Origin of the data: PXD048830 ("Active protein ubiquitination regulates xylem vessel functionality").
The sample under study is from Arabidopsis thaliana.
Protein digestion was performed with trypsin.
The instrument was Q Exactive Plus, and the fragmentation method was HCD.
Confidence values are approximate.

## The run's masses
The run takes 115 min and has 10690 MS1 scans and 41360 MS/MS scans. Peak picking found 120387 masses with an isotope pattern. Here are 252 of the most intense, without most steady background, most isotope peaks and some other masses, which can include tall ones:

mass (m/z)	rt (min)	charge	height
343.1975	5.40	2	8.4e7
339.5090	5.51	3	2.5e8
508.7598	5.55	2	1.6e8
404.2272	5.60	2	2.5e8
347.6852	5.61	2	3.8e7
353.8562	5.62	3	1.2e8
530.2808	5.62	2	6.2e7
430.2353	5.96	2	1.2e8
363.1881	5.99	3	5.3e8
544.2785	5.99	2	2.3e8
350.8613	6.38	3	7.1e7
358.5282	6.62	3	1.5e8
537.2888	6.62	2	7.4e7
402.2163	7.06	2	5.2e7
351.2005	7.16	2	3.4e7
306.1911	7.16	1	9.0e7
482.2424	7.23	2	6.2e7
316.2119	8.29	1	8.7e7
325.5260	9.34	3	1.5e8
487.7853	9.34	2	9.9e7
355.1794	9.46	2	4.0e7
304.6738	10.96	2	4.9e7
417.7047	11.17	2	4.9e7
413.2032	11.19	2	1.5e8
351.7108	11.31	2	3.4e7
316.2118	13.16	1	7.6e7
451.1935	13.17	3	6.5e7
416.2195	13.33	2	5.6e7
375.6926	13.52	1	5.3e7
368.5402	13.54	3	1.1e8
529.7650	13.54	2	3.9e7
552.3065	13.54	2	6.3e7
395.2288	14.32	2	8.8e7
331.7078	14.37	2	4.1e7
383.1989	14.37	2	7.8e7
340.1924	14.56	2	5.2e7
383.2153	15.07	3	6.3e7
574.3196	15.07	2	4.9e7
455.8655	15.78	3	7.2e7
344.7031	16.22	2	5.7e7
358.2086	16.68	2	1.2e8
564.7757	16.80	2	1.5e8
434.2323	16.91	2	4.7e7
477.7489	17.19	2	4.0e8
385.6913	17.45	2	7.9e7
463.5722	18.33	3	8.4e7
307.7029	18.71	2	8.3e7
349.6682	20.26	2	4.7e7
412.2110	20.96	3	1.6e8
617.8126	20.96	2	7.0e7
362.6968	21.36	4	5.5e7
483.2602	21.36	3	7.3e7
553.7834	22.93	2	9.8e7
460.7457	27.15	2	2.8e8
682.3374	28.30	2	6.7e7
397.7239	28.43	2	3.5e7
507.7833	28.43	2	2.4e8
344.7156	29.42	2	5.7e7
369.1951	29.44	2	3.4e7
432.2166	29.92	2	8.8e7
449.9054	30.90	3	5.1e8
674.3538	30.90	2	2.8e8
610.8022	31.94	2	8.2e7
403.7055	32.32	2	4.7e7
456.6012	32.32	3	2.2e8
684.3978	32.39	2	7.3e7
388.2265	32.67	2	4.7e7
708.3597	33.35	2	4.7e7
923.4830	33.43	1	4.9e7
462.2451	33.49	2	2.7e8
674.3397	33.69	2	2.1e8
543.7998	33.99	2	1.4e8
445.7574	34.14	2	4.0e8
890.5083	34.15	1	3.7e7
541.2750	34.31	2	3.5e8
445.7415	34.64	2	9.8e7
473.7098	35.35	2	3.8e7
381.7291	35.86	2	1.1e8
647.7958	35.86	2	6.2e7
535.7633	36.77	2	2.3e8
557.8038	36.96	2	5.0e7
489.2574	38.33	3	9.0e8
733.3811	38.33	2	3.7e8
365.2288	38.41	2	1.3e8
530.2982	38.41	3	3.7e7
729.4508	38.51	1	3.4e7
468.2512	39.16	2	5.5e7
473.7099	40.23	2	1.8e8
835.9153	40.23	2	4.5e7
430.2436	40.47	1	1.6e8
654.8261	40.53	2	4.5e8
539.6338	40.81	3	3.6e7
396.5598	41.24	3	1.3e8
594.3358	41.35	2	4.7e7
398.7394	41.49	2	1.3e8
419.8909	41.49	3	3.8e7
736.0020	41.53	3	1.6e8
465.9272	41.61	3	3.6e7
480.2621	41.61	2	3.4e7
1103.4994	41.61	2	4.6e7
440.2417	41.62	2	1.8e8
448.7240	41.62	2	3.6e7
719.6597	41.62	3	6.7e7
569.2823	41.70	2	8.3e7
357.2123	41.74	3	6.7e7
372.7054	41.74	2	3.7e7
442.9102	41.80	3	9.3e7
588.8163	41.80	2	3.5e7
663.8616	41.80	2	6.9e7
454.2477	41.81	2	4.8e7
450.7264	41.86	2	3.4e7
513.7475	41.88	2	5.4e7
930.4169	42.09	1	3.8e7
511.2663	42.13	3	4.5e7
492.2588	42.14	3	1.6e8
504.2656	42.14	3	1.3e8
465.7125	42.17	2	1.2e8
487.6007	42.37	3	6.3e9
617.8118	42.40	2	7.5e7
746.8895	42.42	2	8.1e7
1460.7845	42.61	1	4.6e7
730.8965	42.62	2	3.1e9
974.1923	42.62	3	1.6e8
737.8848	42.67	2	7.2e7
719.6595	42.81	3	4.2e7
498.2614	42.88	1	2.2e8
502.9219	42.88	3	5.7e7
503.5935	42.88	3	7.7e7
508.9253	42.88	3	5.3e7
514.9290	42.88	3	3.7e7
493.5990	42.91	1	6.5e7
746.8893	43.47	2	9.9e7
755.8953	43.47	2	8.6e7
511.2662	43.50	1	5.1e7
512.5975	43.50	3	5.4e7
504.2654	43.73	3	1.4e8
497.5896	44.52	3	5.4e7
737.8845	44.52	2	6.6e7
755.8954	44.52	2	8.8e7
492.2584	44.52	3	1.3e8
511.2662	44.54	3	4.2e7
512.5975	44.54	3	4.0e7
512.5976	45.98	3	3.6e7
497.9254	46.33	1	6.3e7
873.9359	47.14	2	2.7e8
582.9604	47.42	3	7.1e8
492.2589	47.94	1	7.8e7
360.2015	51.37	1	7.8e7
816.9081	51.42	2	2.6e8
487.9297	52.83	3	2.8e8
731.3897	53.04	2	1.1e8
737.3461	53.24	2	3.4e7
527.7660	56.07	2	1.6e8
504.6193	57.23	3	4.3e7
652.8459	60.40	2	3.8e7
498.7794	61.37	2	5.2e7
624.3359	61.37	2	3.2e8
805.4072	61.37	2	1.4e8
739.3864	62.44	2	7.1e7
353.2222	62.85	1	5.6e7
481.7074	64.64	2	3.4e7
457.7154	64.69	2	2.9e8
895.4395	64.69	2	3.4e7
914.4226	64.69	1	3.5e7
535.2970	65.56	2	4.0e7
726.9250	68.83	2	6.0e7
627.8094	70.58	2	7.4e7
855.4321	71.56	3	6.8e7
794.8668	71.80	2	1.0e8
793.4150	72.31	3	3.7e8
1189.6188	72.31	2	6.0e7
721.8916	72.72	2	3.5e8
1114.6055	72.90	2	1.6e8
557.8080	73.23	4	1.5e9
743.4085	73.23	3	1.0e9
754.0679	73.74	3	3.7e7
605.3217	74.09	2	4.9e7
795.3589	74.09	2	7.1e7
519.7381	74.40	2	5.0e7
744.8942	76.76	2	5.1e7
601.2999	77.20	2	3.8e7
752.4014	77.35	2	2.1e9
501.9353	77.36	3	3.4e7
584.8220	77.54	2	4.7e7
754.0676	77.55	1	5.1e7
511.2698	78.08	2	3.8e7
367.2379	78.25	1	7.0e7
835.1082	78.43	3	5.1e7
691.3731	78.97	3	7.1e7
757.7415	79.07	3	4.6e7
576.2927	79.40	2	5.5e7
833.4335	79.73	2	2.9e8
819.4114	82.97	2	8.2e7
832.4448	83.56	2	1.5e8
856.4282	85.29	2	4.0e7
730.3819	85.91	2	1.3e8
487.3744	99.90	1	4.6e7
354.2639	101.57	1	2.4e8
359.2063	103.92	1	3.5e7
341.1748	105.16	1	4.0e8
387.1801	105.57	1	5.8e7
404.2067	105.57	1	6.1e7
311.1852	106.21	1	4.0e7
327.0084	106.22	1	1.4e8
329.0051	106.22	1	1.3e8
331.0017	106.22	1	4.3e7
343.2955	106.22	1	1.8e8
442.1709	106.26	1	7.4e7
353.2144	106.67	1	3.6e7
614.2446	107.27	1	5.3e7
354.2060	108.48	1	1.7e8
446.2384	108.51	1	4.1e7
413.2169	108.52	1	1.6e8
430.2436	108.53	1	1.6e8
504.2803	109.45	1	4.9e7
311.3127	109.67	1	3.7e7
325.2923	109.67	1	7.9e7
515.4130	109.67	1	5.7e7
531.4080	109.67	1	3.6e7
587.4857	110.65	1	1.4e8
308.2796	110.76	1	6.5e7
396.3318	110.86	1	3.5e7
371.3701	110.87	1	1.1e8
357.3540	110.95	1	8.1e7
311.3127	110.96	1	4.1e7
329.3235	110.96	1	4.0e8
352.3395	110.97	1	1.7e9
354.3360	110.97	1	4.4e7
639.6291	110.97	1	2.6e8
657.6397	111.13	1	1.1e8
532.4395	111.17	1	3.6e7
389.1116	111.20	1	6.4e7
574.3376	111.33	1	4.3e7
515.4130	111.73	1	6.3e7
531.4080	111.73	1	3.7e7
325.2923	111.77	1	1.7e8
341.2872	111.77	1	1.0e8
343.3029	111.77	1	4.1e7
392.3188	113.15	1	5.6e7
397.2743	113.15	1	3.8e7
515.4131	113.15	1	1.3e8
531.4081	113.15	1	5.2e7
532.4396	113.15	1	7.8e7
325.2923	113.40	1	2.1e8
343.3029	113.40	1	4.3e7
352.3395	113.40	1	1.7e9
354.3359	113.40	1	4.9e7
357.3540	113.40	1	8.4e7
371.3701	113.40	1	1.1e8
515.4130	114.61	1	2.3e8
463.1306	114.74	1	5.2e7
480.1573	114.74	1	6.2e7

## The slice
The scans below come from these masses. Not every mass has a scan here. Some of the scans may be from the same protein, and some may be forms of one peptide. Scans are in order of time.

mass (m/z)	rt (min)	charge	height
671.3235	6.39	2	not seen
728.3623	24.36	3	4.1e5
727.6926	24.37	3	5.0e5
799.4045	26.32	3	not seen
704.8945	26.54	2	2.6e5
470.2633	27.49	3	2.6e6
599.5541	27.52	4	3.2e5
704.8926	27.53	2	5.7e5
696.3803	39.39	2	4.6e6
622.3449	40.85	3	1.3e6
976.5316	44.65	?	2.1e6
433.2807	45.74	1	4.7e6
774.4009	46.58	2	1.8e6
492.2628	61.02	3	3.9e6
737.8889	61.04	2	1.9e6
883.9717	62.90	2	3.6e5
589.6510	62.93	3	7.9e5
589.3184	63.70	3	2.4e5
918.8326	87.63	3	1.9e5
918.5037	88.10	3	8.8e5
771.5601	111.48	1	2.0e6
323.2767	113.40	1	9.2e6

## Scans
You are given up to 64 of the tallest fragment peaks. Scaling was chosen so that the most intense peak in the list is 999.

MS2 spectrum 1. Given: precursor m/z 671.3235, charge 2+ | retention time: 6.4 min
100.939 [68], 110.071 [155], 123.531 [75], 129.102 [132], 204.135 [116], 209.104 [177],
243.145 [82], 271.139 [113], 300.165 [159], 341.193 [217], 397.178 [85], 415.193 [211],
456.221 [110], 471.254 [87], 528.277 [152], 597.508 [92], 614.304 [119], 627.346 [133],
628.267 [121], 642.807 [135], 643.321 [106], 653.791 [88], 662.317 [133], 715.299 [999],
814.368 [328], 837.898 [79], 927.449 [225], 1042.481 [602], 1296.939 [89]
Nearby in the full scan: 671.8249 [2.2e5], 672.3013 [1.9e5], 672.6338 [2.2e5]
Call: GK[+114.0429]DLVSGDDHGK, near certain
From: Jacalin-related lectin 23 (JAL23, O80948)
Labelled peaks: immonium H at 110.071, y1-H2O at 129.102, y2 at 204.135, b2 at 300.165, y3 at 341.193, b3-H2O at 397.178, b3 at 415.193, y4 at 456.221, int K[+114.0429]DL at 471.254, b4 at 528.277, b5 at 627.346, y6 at 628.267, y11++ at 642.807, p-H2O++ at 662.317, y7 at 715.299, y8 at 814.368, y9 at 927.449, y10 at 1042.481

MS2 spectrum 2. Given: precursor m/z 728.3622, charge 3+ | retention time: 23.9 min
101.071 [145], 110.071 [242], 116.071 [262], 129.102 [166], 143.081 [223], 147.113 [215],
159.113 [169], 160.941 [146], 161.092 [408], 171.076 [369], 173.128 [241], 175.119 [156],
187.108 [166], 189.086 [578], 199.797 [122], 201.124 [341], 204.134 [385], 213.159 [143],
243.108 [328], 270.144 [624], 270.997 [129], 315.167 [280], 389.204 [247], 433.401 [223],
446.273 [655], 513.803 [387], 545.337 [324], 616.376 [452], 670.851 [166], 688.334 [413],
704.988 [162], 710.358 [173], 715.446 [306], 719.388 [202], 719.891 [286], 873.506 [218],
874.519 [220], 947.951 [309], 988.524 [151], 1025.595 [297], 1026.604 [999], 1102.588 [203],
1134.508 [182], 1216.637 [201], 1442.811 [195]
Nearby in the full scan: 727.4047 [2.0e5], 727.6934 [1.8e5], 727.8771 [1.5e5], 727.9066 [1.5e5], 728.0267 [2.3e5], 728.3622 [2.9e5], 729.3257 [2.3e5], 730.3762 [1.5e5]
Call: STVTSASTTENNDGTVAVK[+114.0429]GK at M+2, near certain
From: Plant UBX domain-containing protein 11 (PUX11, Q9ZW74)
Labelled peaks: y1-H2O at 129.102, y1 at 147.113, a2 at 161.092, b2-H2O at 171.076, int TV-CO at 173.128, y2-NH3 at 187.108, b2 at 189.086, int TV at 201.124, y2 at 204.134, b3-H2O at 270.144, b4 at 389.204, y3 at 446.273, y4 at 545.337, y5 at 616.376, y6 at 715.446, y8 at 873.506, y10 at 1102.588, y11 at 1216.637

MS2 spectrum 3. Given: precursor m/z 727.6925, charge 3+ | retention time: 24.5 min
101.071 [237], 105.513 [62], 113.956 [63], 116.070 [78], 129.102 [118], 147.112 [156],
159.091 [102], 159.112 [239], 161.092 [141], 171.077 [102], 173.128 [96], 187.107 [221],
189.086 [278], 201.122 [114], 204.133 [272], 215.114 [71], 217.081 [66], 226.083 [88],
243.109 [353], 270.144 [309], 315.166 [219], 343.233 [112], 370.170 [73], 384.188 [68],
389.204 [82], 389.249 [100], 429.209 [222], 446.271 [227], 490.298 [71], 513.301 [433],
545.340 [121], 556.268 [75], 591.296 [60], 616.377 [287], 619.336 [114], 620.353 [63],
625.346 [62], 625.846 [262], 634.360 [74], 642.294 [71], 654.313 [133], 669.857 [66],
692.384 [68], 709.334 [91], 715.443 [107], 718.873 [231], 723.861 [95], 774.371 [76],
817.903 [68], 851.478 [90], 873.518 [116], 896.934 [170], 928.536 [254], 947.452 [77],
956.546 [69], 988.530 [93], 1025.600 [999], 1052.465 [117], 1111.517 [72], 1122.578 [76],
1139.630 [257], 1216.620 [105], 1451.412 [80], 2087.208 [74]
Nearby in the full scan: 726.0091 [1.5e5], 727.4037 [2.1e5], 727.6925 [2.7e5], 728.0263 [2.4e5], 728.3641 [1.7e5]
Call: STVTSASTTENNDGTVAVK[+114.0429]GK, near certain
From: Plant UBX domain-containing protein 11 (PUX11, Q9ZW74)
Labelled peaks: y1-H2O at 129.102, y1 at 147.112, a2 at 161.092, b2-H2O at 171.077, y2-NH3 at 187.107, b2 at 189.086, y2 at 204.133, b3-H2O at 270.144, b4 at 389.204, y3 at 446.271, y4 at 545.340, y5 at 616.377, y6 at 715.443, y13++ at 723.861, y14++ at 774.371, y15++ at 817.903, y8 at 873.518, y17++ at 896.934, y18++ at 947.452, y9 at 988.530, y11 at 1216.620

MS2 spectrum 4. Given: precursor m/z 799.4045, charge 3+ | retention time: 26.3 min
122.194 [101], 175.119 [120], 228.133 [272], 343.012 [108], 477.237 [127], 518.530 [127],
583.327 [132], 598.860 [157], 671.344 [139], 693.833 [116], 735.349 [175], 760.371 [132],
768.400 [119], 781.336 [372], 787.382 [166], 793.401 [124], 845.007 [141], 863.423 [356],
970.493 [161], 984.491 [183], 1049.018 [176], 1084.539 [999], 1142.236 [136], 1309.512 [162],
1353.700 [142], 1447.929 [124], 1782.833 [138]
Call: VQAEK[+114.0429]EPIRPTAPGTNDNTSR at M+1, very likely
From: Plant UBX domain-containing protein 11 (PUX11, Q9ZW74)
Labelled peaks: y1 at 175.119, b2 at 228.133, y4 at 477.237, b9++ at 583.327, y13++ at 693.833, p-NH3+++ at 793.401, y16++ at 863.423, y17++ at 984.491, y18++ at 1049.018, y19++ at 1084.539

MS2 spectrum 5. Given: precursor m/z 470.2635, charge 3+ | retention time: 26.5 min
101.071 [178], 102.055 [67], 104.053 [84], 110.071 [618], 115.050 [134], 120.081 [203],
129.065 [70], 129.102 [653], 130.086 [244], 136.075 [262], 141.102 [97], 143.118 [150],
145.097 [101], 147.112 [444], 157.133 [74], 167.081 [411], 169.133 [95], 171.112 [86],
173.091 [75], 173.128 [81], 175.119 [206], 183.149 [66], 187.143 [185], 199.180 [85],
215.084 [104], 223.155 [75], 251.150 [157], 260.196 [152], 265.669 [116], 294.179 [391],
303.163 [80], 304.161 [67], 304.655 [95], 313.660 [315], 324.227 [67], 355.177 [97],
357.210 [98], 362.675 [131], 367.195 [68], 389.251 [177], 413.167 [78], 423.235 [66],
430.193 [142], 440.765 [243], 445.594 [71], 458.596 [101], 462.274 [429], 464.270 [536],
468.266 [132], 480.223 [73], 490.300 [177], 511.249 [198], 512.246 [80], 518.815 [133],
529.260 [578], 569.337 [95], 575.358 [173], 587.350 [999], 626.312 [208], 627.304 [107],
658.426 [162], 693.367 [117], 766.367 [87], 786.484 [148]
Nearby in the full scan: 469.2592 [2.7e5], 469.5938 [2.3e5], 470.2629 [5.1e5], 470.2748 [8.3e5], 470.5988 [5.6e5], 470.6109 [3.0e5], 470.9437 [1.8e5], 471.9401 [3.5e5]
Call: QTEAVPPVPTK[+114.0429]K, near certain
From: Probable elongation factor 1-gamma 2 (At1g57720, Q9FVT2)
Labelled peaks: a1 at 101.071, immonium E at 102.055, y1-H2O at 129.102, y1-NH3 at 130.086, y1 at 147.112, y4++ at 294.179, y2 at 389.251, b4-NH3 at 413.167, b4 at 430.193, y7++ at 440.765, y3 at 490.300, b5-H2O at 511.249, b5 at 529.260, y4-H2O at 569.337, y4 at 587.350, b6 at 626.312

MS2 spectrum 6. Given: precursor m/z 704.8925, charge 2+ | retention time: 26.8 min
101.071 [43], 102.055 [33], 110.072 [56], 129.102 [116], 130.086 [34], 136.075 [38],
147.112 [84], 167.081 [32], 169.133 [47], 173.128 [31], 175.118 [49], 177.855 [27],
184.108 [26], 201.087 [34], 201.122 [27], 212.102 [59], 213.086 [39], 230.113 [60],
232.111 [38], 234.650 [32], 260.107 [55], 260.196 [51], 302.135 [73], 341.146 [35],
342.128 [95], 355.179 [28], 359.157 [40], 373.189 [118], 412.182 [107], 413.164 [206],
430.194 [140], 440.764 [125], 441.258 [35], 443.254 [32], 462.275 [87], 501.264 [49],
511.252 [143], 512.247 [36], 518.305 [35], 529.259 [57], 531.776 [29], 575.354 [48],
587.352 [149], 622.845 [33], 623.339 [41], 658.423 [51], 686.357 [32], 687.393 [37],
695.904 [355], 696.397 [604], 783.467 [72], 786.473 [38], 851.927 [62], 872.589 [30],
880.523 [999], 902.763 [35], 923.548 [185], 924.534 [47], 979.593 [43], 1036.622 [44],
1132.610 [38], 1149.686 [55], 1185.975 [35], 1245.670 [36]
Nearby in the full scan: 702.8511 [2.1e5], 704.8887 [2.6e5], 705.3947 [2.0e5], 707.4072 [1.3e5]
Same neutral mass as scan 5, at another charge and at about the same time. Shared peaks include scan 5's b4, b5, y1, y4 and y7++.
Call: QTEAVPPVPTK[+114.0429]K, near certain
From: Probable elongation factor 1-gamma 2 (At1g57720, Q9FVT2)
Labelled peaks: a1 at 101.071, immonium E at 102.055, y1-H2O at 129.102, y1-NH3 at 130.086, y1 at 147.112, int EA at 201.087, b2-H2O at 212.102, b2-NH3 at 213.086, b2 at 230.113, int TEA at 302.135, b3-H2O at 341.146, b3-NH3 at 342.128, b3 at 359.157, b4-H2O at 412.182, b4-NH3 at 413.164, b4 at 430.194, y7++ at 440.764, a5 at 501.264, b5-H2O at 511.252, b5 at 529.259, y4 at 587.352, y6 at 783.467, y7 at 880.523, y8 at 979.593

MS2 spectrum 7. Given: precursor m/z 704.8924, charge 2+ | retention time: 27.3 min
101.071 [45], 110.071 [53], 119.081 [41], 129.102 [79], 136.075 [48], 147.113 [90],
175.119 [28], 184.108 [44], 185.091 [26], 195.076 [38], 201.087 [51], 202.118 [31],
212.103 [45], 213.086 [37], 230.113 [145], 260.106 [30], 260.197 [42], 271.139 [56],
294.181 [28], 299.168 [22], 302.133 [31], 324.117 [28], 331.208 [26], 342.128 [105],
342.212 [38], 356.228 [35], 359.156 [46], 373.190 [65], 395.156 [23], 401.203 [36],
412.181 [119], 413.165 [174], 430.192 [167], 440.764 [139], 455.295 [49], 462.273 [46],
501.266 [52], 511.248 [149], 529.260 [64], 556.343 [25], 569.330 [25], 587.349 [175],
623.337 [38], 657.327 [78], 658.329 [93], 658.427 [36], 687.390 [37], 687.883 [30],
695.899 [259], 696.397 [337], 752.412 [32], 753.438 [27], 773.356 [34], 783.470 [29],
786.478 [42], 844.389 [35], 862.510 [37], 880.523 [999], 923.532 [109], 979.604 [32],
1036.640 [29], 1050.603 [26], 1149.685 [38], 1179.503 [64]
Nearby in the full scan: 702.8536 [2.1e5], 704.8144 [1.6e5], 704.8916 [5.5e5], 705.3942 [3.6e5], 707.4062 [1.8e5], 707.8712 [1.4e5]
Same precursor as scan 6. Shared peaks include scan 6's b3, b4, b5, y1, y4, y6, y7 and y7++.
Call: QTEAVPPVPTK[+114.0429]K, near certain
From: Probable elongation factor 1-gamma 2 (At1g57720, Q9FVT2)
Labelled peaks: a1 at 101.071, y1-H2O at 129.102, y1 at 147.113, int EA at 201.087, a2 at 202.118, b2-H2O at 212.103, b2-NH3 at 213.086, b2 at 230.113, int VPP at 294.181, int TEA at 302.133, b3-NH3 at 342.128, b3 at 359.156, int TEAV at 401.203, b4-H2O at 412.181, b4-NH3 at 413.165, b4 at 430.192, y7++ at 440.764, a5 at 501.266, b5-H2O at 511.248, b5 at 529.260, y4 at 587.349, y6 at 783.470, y7-H2O at 862.510, y7 at 880.523

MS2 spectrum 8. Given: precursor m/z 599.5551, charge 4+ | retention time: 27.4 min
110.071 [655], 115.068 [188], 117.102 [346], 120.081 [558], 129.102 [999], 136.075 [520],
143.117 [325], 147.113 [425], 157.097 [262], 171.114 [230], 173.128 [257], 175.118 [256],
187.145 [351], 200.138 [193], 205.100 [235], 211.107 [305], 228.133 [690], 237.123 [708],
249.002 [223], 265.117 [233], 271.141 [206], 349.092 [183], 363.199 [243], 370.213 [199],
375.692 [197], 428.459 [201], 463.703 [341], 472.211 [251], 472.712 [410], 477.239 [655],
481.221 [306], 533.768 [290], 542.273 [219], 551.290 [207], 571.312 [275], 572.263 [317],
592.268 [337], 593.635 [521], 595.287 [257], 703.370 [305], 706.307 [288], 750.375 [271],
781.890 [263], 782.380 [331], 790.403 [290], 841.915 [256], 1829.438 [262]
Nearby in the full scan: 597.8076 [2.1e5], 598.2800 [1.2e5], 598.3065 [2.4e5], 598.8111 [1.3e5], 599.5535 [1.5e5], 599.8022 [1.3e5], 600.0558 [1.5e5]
Call: VQAEK[+114.0429]EPIRPTAPGTNDNTSR, very likely
From: Plant UBX domain-containing protein 11 (PUX11, Q9ZW74)
Labelled peaks: y1 at 175.118, a2 at 200.138, b2-NH3 at 211.107, b2 at 228.133, y3 at 363.199, y9-H2O++ at 472.211, y9-NH3++ at 472.712, y4 at 477.239, y9++ at 481.221, int AEK[+114.0429]E at 572.263, y5 at 592.268, p-NH3++++ at 595.287, y6 at 706.307, y14++ at 750.375, y15-NH3++ at 790.403

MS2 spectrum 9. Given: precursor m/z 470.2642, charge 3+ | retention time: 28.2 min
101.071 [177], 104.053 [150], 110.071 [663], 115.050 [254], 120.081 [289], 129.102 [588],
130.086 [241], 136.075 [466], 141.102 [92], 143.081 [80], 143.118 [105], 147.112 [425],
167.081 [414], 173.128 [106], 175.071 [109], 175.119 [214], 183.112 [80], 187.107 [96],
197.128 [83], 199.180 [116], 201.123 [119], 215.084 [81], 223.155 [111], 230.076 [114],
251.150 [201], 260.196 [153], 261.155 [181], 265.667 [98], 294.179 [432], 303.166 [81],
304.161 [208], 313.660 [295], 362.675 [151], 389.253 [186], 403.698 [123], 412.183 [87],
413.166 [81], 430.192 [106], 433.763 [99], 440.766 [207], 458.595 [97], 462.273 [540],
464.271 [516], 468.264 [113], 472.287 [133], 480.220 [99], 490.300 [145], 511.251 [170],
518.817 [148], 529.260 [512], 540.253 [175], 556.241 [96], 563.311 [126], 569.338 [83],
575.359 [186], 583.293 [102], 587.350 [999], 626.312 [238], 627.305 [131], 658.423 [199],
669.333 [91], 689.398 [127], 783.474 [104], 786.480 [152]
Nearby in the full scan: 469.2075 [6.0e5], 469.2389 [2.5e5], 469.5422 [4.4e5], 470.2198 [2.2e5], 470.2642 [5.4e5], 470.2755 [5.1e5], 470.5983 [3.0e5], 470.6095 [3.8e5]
The same neutral mass as scan 6, at another charge. Shared peaks include that scan's b4, b5, y1, y4, y6 and y7++.
Call: QTEAVPPVPTK[+114.0429]K, near certain
From: Probable elongation factor 1-gamma 2 (At1g57720, Q9FVT2)
Labelled peaks: a1 at 101.071, y1-H2O at 129.102, y1-NH3 at 130.086, y1 at 147.112, y4++ at 294.179, y2 at 389.253, b4-H2O at 412.183, b4-NH3 at 413.166, b4 at 430.192, y7++ at 440.766, y3-H2O at 472.287, y3 at 490.300, b5-H2O at 511.251, b5 at 529.260, y4-H2O at 569.338, y4 at 587.350, b6 at 626.312, y6 at 783.474

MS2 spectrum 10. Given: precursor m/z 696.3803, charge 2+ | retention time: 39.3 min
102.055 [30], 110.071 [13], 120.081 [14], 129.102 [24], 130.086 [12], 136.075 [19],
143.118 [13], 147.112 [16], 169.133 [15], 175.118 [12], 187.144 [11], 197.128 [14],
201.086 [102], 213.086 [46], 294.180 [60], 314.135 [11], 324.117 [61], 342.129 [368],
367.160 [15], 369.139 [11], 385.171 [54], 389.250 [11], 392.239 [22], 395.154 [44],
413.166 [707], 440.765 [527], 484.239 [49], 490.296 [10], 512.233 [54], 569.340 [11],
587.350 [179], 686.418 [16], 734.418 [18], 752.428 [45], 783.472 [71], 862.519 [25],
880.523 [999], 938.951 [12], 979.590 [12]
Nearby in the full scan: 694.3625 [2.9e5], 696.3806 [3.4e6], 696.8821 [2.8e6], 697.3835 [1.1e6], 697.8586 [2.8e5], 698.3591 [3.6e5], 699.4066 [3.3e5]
Relative to scan 5, this peptide measures about 17.02 Da lighter. The peaks in common include that scan's y1, y2, y3, y4 and y7++. Shifted by that mass: scan 5's b4 to 413.166, b5 to 512.233.
Call: [-17.0265]-QTEAVPPVPTK[+114.0429]K, near certain
From: Probable elongation factor 1-gamma 2 (At1g57720, Q9FVT2)
Labelled peaks: immonium E at 102.055, y1-H2O at 129.102, y1-NH3 at 130.086, y1 at 147.112, int VP-CO at 169.133, int VP at 197.128, int EA at 201.086, b2 at 213.086, int VPP at 294.180, a3 at 314.135, b3-H2O at 324.117, b3 at 342.129, a4 at 385.171, y2 at 389.250, y6++ at 392.239, b4-H2O at 395.154, b4 at 413.166, y7++ at 440.765, a5 at 484.239, y3 at 490.296, b5 at 512.233, y4-H2O at 569.340, y4 at 587.350, y5 at 686.418, int PPVPTK[+114.0429] at 734.418, y6 at 783.472, y7-H2O at 862.519, y7 at 880.523, y8 at 979.590

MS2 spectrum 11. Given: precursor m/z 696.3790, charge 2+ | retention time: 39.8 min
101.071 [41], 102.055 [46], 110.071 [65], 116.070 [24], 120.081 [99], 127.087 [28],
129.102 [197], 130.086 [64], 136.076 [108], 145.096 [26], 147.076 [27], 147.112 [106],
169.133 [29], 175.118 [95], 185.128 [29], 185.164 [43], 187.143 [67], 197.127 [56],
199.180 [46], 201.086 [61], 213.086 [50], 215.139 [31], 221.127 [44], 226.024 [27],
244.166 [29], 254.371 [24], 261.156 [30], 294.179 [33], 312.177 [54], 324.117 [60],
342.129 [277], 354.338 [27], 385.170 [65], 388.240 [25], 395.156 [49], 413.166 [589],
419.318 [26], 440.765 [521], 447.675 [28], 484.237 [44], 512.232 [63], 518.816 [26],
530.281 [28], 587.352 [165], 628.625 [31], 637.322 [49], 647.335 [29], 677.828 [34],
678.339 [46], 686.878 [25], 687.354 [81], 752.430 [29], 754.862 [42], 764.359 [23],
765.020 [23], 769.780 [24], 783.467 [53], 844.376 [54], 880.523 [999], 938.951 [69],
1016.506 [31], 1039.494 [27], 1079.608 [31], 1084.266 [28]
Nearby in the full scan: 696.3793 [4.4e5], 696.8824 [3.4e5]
The same precursor as scan 10. Recurring here: scan 10's b3, b4, b5, y1, y4, y6, y7 and y7++.
Call: [-17.0265]-QTEAVPPVPTK[+114.0429]K, near certain
From: Probable elongation factor 1-gamma 2 (At1g57720, Q9FVT2)
Labelled peaks: immonium Q at 101.071, immonium E at 102.055, y1-H2O at 129.102, y1-NH3 at 130.086, y1 at 147.112, int VP-CO at 169.133, int VP at 197.127, int EA at 201.086, b2 at 213.086, int VPP at 294.179, b3-H2O at 324.117, b3 at 342.129, a4 at 385.170, b4-H2O at 395.156, b4 at 413.166, y7++ at 440.765, a5 at 484.237, b5 at 512.232, y4 at 587.352, y6 at 783.467, y7 at 880.523

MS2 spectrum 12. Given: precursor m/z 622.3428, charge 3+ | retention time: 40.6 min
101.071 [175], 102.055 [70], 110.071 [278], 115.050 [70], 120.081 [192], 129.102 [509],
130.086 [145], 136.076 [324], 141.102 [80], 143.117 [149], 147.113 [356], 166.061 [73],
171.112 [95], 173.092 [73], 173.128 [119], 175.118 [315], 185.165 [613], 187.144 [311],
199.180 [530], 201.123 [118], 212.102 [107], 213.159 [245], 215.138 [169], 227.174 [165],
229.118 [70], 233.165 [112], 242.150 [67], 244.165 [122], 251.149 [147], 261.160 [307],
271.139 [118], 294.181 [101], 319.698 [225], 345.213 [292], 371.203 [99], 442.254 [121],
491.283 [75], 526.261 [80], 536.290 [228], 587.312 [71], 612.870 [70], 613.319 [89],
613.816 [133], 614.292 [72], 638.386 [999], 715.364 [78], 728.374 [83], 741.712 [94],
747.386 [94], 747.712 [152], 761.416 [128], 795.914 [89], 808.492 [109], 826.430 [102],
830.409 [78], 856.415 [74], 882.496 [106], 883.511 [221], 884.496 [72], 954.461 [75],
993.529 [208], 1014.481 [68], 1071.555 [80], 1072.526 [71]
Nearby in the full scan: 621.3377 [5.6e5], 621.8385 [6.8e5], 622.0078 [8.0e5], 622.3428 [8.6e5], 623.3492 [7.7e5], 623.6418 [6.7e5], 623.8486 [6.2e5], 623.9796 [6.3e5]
Call: VLGDAK[+114.0429]QTEAVPPVPTK at M+1, likely
From: Probable elongation factor 1-gamma 2 (At1g57720, Q9FVT2), if the peptide is right
Labelled peaks: immonium Q at 101.071, immonium E at 102.055, y1-H2O at 129.102, y1-NH3 at 130.086, y1 at 147.113, a2 at 185.165, b2 at 213.159, int VPP at 294.181, y6++ at 319.698, y3 at 345.213, b11++ at 613.816, y6 at 638.386, y8 at 808.492

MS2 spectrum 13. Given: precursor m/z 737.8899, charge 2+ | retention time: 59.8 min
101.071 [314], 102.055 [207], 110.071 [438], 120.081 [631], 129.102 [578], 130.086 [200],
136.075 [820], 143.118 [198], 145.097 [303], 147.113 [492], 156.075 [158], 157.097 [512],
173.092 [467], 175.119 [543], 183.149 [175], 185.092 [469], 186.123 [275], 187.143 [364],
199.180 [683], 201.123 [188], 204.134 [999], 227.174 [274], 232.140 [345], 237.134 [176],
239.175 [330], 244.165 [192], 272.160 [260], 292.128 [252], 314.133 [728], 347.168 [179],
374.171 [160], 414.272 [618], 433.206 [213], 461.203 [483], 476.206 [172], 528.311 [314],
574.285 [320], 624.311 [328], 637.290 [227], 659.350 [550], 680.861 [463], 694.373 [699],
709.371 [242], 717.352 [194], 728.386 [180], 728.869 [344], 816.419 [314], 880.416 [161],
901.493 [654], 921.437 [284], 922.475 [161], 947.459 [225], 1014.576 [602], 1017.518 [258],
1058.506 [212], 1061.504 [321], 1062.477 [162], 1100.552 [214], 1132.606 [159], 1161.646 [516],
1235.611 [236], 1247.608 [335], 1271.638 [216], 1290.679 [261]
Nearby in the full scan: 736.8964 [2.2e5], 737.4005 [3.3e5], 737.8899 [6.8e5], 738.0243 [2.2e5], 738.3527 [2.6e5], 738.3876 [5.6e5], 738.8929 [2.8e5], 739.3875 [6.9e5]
Call: SPEFLK[+114.0429]MNPIGK, near certain
From: Probable elongation factor 1-gamma 2 (At1g57720, Q9FVT2)
Labelled peaks: immonium E at 102.055, immonium F at 120.081, y1-H2O at 129.102, y1-NH3 at 130.086, y1 at 147.113, a2 at 157.097, b2 at 185.092, y2-H2O at 186.123, y2 at 204.134, b3 at 314.133, int PEF at 374.171, y4 at 414.272, a4 at 433.206, b4 at 461.203, y5 at 528.311, b5 at 574.285, y6 at 659.350, y11++ at 694.373, b6 at 816.419, y7 at 901.493, b7 at 947.459, y8 at 1014.576, b8 at 1061.504, y9 at 1161.646, b10 at 1271.638, y10 at 1290.679

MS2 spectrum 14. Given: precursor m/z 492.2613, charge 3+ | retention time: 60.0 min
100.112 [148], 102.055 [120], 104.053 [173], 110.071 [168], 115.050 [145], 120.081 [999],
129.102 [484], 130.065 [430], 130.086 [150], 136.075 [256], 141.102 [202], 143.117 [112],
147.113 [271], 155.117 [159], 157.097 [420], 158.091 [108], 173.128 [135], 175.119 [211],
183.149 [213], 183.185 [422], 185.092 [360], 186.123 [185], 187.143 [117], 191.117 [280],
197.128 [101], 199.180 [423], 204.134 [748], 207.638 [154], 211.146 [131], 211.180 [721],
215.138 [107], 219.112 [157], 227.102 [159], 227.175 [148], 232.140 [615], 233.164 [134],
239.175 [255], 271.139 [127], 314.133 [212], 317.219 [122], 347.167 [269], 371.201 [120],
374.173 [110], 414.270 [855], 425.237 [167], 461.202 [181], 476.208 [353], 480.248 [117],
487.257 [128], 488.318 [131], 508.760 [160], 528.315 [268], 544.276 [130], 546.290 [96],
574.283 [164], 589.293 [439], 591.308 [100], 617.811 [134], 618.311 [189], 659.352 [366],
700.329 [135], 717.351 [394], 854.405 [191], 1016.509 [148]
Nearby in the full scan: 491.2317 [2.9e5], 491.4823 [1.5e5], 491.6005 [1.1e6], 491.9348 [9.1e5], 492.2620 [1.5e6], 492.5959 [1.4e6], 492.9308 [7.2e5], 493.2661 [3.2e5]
Same neutral mass as scan 13, at another charge and at about the same time. Recurring here: that scan's b3, b4, b5, y1, y2, y4, y5 and y6.
Call: SPEFLK[+114.0429]MNPIGK, near certain
From: Probable elongation factor 1-gamma 2 (At1g57720, Q9FVT2)
Labelled peaks: immonium E at 102.055, immonium M at 104.053, immonium F at 120.081, y1-H2O at 129.102, y1-NH3 at 130.086, y1 at 147.113, a2 at 157.097, b2 at 185.092, y2-H2O at 186.123, y2 at 204.134, y4++ at 207.638, b3 at 314.133, y3 at 317.219, int PEF at 374.173, y4 at 414.270, b4 at 461.202, int PEFL at 487.257, y5 at 528.315, a5 at 546.290, b5 at 574.283, y6 at 659.352

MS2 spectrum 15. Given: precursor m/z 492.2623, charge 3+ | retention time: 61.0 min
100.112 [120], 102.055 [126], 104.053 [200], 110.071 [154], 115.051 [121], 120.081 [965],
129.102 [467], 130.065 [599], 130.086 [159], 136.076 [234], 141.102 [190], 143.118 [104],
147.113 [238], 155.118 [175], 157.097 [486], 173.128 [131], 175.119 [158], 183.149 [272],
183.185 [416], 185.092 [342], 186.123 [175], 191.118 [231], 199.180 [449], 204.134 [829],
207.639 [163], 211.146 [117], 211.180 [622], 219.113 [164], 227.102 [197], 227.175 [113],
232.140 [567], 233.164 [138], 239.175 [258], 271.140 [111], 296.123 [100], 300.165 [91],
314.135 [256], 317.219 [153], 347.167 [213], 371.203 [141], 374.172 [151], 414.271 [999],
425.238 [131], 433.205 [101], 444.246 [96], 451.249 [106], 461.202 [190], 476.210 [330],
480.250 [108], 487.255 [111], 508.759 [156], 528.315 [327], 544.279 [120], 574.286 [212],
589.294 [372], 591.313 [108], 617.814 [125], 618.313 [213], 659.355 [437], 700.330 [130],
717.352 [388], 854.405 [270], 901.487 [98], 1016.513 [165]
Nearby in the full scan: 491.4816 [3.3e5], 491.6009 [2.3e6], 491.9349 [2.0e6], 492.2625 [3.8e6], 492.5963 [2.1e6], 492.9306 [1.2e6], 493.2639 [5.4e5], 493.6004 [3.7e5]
The same neutral mass as scan 13, in a different charge state. Recurring here: that scan's b4, b5, y1, y2, y4, y5, y6 and y7.
Call: SPEFLK[+114.0429]MNPIGK, near certain
From: Probable elongation factor 1-gamma 2 (At1g57720, Q9FVT2)
Labelled peaks: immonium E at 102.055, immonium M at 104.053, immonium F at 120.081, y1-H2O at 129.102, y1-NH3 at 130.086, y1 at 147.113, a2 at 157.097, b2 at 185.092, y2-H2O at 186.123, y2 at 204.134, y4++ at 207.639, b3-H2O at 296.123, b3 at 314.135, y3 at 317.219, int PEF at 374.172, y4 at 414.271, a4 at 433.205, y7++ at 451.249, b4 at 461.202, int PEFL at 487.255, y5 at 528.315, b5 at 574.286, y6 at 659.355, y7 at 901.487

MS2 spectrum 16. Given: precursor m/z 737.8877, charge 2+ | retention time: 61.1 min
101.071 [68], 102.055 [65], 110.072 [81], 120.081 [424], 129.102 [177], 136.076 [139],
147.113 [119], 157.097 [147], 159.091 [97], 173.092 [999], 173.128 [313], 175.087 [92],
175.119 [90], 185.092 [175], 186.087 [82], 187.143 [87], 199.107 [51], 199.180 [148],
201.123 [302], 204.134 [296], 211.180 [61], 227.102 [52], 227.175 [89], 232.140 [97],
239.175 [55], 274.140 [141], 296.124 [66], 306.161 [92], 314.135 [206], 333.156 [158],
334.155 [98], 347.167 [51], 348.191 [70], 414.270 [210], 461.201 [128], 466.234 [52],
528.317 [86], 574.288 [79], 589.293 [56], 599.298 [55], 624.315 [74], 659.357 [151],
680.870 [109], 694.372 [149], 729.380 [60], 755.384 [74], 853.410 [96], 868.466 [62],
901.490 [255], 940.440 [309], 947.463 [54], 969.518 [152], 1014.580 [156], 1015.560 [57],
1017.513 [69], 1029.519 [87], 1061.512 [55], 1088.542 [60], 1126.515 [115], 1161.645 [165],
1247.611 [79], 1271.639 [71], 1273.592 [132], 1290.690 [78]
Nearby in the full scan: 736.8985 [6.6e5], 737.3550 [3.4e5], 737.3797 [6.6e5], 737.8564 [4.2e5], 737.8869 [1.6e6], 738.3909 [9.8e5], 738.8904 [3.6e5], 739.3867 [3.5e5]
Same neutral mass as scan 14, in a different charge state. Recurring here: scan 14's b3, b4, b5, y1, y2, y4, y5 and y6.
Call: SPEFLK[+114.0429]MNPIGK, near certain
From: Probable elongation factor 1-gamma 2 (At1g57720, Q9FVT2)
Labelled peaks: immonium E at 102.055, immonium F at 120.081, y1-H2O at 129.102, y1 at 147.113, a2 at 157.097, b2 at 185.092, y2 at 204.134, b3-H2O at 296.124, b3 at 314.135, y4 at 414.270, b4 at 461.201, y5 at 528.317, b5 at 574.288, y6 at 659.357, y11++ at 694.372, p-NH3++ at 729.380, y7 at 901.490, b7 at 947.463, y8 at 1014.580, b8 at 1061.512, y9 at 1161.645, b10 at 1271.639, y10 at 1290.690

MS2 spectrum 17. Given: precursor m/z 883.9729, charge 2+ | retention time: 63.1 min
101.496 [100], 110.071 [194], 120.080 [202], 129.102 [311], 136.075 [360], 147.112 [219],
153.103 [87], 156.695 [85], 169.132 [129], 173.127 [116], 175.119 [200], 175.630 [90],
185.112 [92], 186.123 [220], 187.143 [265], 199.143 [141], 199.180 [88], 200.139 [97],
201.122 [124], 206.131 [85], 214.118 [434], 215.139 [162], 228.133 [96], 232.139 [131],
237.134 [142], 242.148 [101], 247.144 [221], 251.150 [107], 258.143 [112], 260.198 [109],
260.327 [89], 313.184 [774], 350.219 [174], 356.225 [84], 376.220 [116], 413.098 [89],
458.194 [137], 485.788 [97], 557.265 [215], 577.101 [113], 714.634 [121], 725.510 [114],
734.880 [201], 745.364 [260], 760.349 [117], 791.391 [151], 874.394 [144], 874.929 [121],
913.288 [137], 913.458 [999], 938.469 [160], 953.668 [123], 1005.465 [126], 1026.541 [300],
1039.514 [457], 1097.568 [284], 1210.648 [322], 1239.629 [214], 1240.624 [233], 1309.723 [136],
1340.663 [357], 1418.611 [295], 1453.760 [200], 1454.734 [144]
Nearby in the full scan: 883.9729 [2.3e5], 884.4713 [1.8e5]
Call: NVVITSLTFETSK[+114.0429]GR at M+1, near certain
From: Jacalin-related lectin 23 (JAL23, O80948)
Labelled peaks: immonium F at 120.080, y1 at 175.119, a2 at 186.123, b2 at 214.118, y2 at 232.139, b3 at 313.184, y6 at 791.391, y7 at 938.469, y8 at 1039.514, y10 at 1239.629, y10 iso1 at 1240.624, y11 at 1340.663, y12 at 1453.760

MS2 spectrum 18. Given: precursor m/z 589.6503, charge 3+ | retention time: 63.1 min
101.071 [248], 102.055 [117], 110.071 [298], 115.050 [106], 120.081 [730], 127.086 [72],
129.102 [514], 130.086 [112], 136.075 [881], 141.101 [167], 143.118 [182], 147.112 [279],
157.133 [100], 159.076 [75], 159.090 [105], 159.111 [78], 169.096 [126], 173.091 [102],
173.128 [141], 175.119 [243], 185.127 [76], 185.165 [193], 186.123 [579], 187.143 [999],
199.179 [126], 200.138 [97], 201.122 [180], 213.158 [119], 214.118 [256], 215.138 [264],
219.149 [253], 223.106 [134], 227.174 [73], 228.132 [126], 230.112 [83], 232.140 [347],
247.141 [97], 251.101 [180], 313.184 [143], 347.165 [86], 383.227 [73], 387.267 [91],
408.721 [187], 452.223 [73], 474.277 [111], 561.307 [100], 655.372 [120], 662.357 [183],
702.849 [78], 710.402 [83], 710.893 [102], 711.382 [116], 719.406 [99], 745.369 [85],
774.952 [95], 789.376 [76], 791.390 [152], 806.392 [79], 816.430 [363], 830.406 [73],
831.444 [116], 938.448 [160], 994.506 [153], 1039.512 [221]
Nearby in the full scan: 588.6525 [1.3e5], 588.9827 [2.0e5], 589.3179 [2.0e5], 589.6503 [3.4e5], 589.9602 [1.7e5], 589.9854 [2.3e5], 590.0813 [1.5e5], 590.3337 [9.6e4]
Call: NVVITSLTFETSK[+114.0429]GR at M+1, near certain
From: Jacalin-related lectin 23 (JAL23, O80948)
Labelled peaks: immonium E at 102.055, immonium F at 120.081, y1 at 175.119, a2 at 186.123, b2 at 214.118, y2 at 232.140, b3 at 313.184, y3 at 474.277, y4 at 561.307, y5 at 662.357, b7-NH3 at 710.402, y6 at 791.390, y8 at 1039.512

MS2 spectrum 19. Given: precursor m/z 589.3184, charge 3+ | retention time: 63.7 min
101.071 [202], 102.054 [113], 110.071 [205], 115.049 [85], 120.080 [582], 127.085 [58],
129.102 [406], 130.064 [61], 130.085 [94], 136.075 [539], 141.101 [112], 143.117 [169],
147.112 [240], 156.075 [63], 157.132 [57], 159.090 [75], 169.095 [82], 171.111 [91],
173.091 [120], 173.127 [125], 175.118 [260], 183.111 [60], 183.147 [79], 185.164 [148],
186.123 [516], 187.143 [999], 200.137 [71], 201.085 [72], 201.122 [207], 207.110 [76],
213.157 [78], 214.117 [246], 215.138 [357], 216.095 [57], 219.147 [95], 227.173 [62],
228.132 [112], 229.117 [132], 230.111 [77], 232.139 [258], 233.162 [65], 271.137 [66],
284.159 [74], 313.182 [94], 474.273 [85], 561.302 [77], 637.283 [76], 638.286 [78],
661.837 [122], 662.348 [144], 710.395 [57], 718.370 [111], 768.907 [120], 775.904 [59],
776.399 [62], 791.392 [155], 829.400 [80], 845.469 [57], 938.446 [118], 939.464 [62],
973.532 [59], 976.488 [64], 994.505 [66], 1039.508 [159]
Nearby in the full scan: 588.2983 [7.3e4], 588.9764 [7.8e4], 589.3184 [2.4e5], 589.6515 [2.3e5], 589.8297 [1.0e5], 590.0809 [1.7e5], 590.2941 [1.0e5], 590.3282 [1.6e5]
Call: NVVITSLTFETSK[+114.0429]GR, near certain
From: Jacalin-related lectin 23 (JAL23, O80948)
Labelled peaks: immonium E at 102.054, immonium F at 120.080, y1 at 175.118, a2 at 186.123, b2 at 214.117, y2 at 232.139, b3 at 313.182, y3 at 474.273, y4 at 561.302, y11-H2O++ at 661.837, y5 at 662.348, b7-NH3 at 710.395, y12-H2O++ at 718.370, y6 at 791.392, y7 at 938.446, y8 at 1039.508

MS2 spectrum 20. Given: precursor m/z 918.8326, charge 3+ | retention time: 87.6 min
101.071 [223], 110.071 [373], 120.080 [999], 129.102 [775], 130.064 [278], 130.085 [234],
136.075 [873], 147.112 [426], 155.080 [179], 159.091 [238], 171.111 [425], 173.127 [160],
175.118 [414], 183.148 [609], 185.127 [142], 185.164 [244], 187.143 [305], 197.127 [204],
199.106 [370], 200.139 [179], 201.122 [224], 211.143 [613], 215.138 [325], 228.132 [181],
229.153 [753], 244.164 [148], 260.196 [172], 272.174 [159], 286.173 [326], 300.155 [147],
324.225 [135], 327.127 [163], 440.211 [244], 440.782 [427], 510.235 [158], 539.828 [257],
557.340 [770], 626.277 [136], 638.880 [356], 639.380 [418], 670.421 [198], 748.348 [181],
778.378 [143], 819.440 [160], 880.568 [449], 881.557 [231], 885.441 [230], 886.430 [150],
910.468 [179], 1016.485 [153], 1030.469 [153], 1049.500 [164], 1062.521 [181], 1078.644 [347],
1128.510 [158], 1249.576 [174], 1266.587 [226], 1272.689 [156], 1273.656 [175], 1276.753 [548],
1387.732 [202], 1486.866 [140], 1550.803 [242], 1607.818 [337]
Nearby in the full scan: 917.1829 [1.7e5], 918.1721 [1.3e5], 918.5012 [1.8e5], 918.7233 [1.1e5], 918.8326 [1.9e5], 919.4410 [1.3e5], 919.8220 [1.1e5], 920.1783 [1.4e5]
Call: EGSAIDALGAYFAPIPTPTPIIPAK[+114.0429]K at M+2, very likely
From: Jacalin-related lectin 23 (JAL23, O80948)
Labelled peaks: immonium F at 120.080, y1-H2O at 129.102, y1-NH3 at 130.085, immonium Y at 136.075, y1 at 147.112, int AID at 300.155, int PII at 324.225, b4-H2O at 327.127, b5-H2O at 440.211, y7++ at 440.782, y9++ at 539.828, y4 at 557.340, b7-H2O at 626.277, y11++ at 638.880, y11++ iso1 at 639.380, y5 at 670.421, y7 at 880.568, b10 at 885.441, b11-H2O at 1030.469, y9 at 1078.644, b13 at 1266.587, y11 at 1276.753, y13 at 1486.866

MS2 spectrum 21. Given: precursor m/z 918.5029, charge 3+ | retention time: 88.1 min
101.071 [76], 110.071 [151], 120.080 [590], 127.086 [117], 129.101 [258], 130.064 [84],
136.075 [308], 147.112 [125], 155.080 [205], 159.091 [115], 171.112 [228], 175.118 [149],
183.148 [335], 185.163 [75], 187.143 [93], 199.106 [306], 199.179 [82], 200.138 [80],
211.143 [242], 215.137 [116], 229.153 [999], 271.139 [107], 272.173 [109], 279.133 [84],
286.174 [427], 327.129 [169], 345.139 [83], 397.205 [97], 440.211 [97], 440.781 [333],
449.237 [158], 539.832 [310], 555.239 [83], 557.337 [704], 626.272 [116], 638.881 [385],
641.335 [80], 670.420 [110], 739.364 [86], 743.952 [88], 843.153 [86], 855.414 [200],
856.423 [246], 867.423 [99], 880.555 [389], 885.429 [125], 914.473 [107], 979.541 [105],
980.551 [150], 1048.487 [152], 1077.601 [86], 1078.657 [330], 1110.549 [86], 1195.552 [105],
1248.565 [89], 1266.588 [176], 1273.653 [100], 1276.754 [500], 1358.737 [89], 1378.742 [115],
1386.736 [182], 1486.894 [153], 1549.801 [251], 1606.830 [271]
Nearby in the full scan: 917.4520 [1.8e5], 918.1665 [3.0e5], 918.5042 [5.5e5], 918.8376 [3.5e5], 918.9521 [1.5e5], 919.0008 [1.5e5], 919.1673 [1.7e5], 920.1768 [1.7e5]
Call: EGSAIDALGAYFAPIPTPTPIIPAK[+114.0429]K at M+1, very likely
From: Jacalin-related lectin 23 (JAL23, O80948)
Labelled peaks: immonium F at 120.080, y1-H2O at 129.101, immonium Y at 136.075, y1 at 147.112, int LG at 171.112, int PI-CO at 183.148, int PT at 199.106, int PI at 211.143, b4-H2O at 327.129, b4 at 345.139, int PTPT at 397.205, b5-H2O at 440.211, y7++ at 440.781, y9++ at 539.832, b6-H2O at 555.239, y4 at 557.337, b7-H2O at 626.272, y11++ at 638.881, y5 at 670.420, b8-H2O at 739.364, y13++ at 743.952, b10-H2O at 867.423, y7 at 880.555, b10 at 885.429, b11 at 1048.487, y9 at 1078.657, b12 at 1195.552, b13 at 1266.588, y11 at 1276.754, y13 at 1486.894

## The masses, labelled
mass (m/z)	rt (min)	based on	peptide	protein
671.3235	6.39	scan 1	GK[+114.0429]DLVSGDDHGK	JAL23
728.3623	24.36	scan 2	STVTSASTTENNDGTVAVK[+114.0429]GK at M+2	PUX11
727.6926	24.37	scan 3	STVTSASTTENNDGTVAVK[+114.0429]GK	PUX11
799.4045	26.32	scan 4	VQAEK[+114.0429]EPIRPTAPGTNDNTSR at M+1	PUX11
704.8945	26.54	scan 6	QTEAVPPVPTK[+114.0429]K	At1g57720
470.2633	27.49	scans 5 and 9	QTEAVPPVPTK[+114.0429]K	At1g57720
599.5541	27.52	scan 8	VQAEK[+114.0429]EPIRPTAPGTNDNTSR	PUX11
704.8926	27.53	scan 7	QTEAVPPVPTK[+114.0429]K	At1g57720
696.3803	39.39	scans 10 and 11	[-17.0265]-QTEAVPPVPTK[+114.0429]K	At1g57720
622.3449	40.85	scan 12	VLGDAK[+114.0429]QTEAVPPVPTK at M+1 (uncertain)	At1g57720, if the peptide is right
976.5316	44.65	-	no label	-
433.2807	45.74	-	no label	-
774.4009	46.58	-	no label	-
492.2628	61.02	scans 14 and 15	SPEFLK[+114.0429]MNPIGK	At1g57720
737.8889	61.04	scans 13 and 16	SPEFLK[+114.0429]MNPIGK	At1g57720
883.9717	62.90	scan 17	NVVITSLTFETSK[+114.0429]GR at M+1	JAL23
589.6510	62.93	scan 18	NVVITSLTFETSK[+114.0429]GR at M+1	JAL23
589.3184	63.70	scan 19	NVVITSLTFETSK[+114.0429]GR	JAL23
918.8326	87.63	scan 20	EGSAIDALGAYFAPIPTPTPIIPAK[+114.0429]K at M+2	JAL23
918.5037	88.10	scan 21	EGSAIDALGAYFAPIPTPTPIIPAK[+114.0429]K at M+1	JAL23
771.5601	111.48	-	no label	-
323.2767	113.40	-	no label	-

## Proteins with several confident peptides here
- Scans 1, 17, 18, 19, 20 and 21: 3 peptides of Jacalin-related lectin 23 (JAL23, O80948). These scans cover residues 247-261, 289-314 and 356-367 of its 459 residues.
- Scans 2, 3, 4 and 8: 2 peptides of Plant UBX domain-containing protein 11 (PUX11, Q9ZW74). These scans cover residues 177-197 and 235-255 of its 531 residues.
- Scans 5, 6, 7, 9, 10, 11, 13, 14, 15 and 16: 2 peptides of Probable elongation factor 1-gamma 2 (At1g57720, Q9FVT2). These scans cover residues 42-53 and 208-219 of its 413 residues. Scan 12 may belong here too.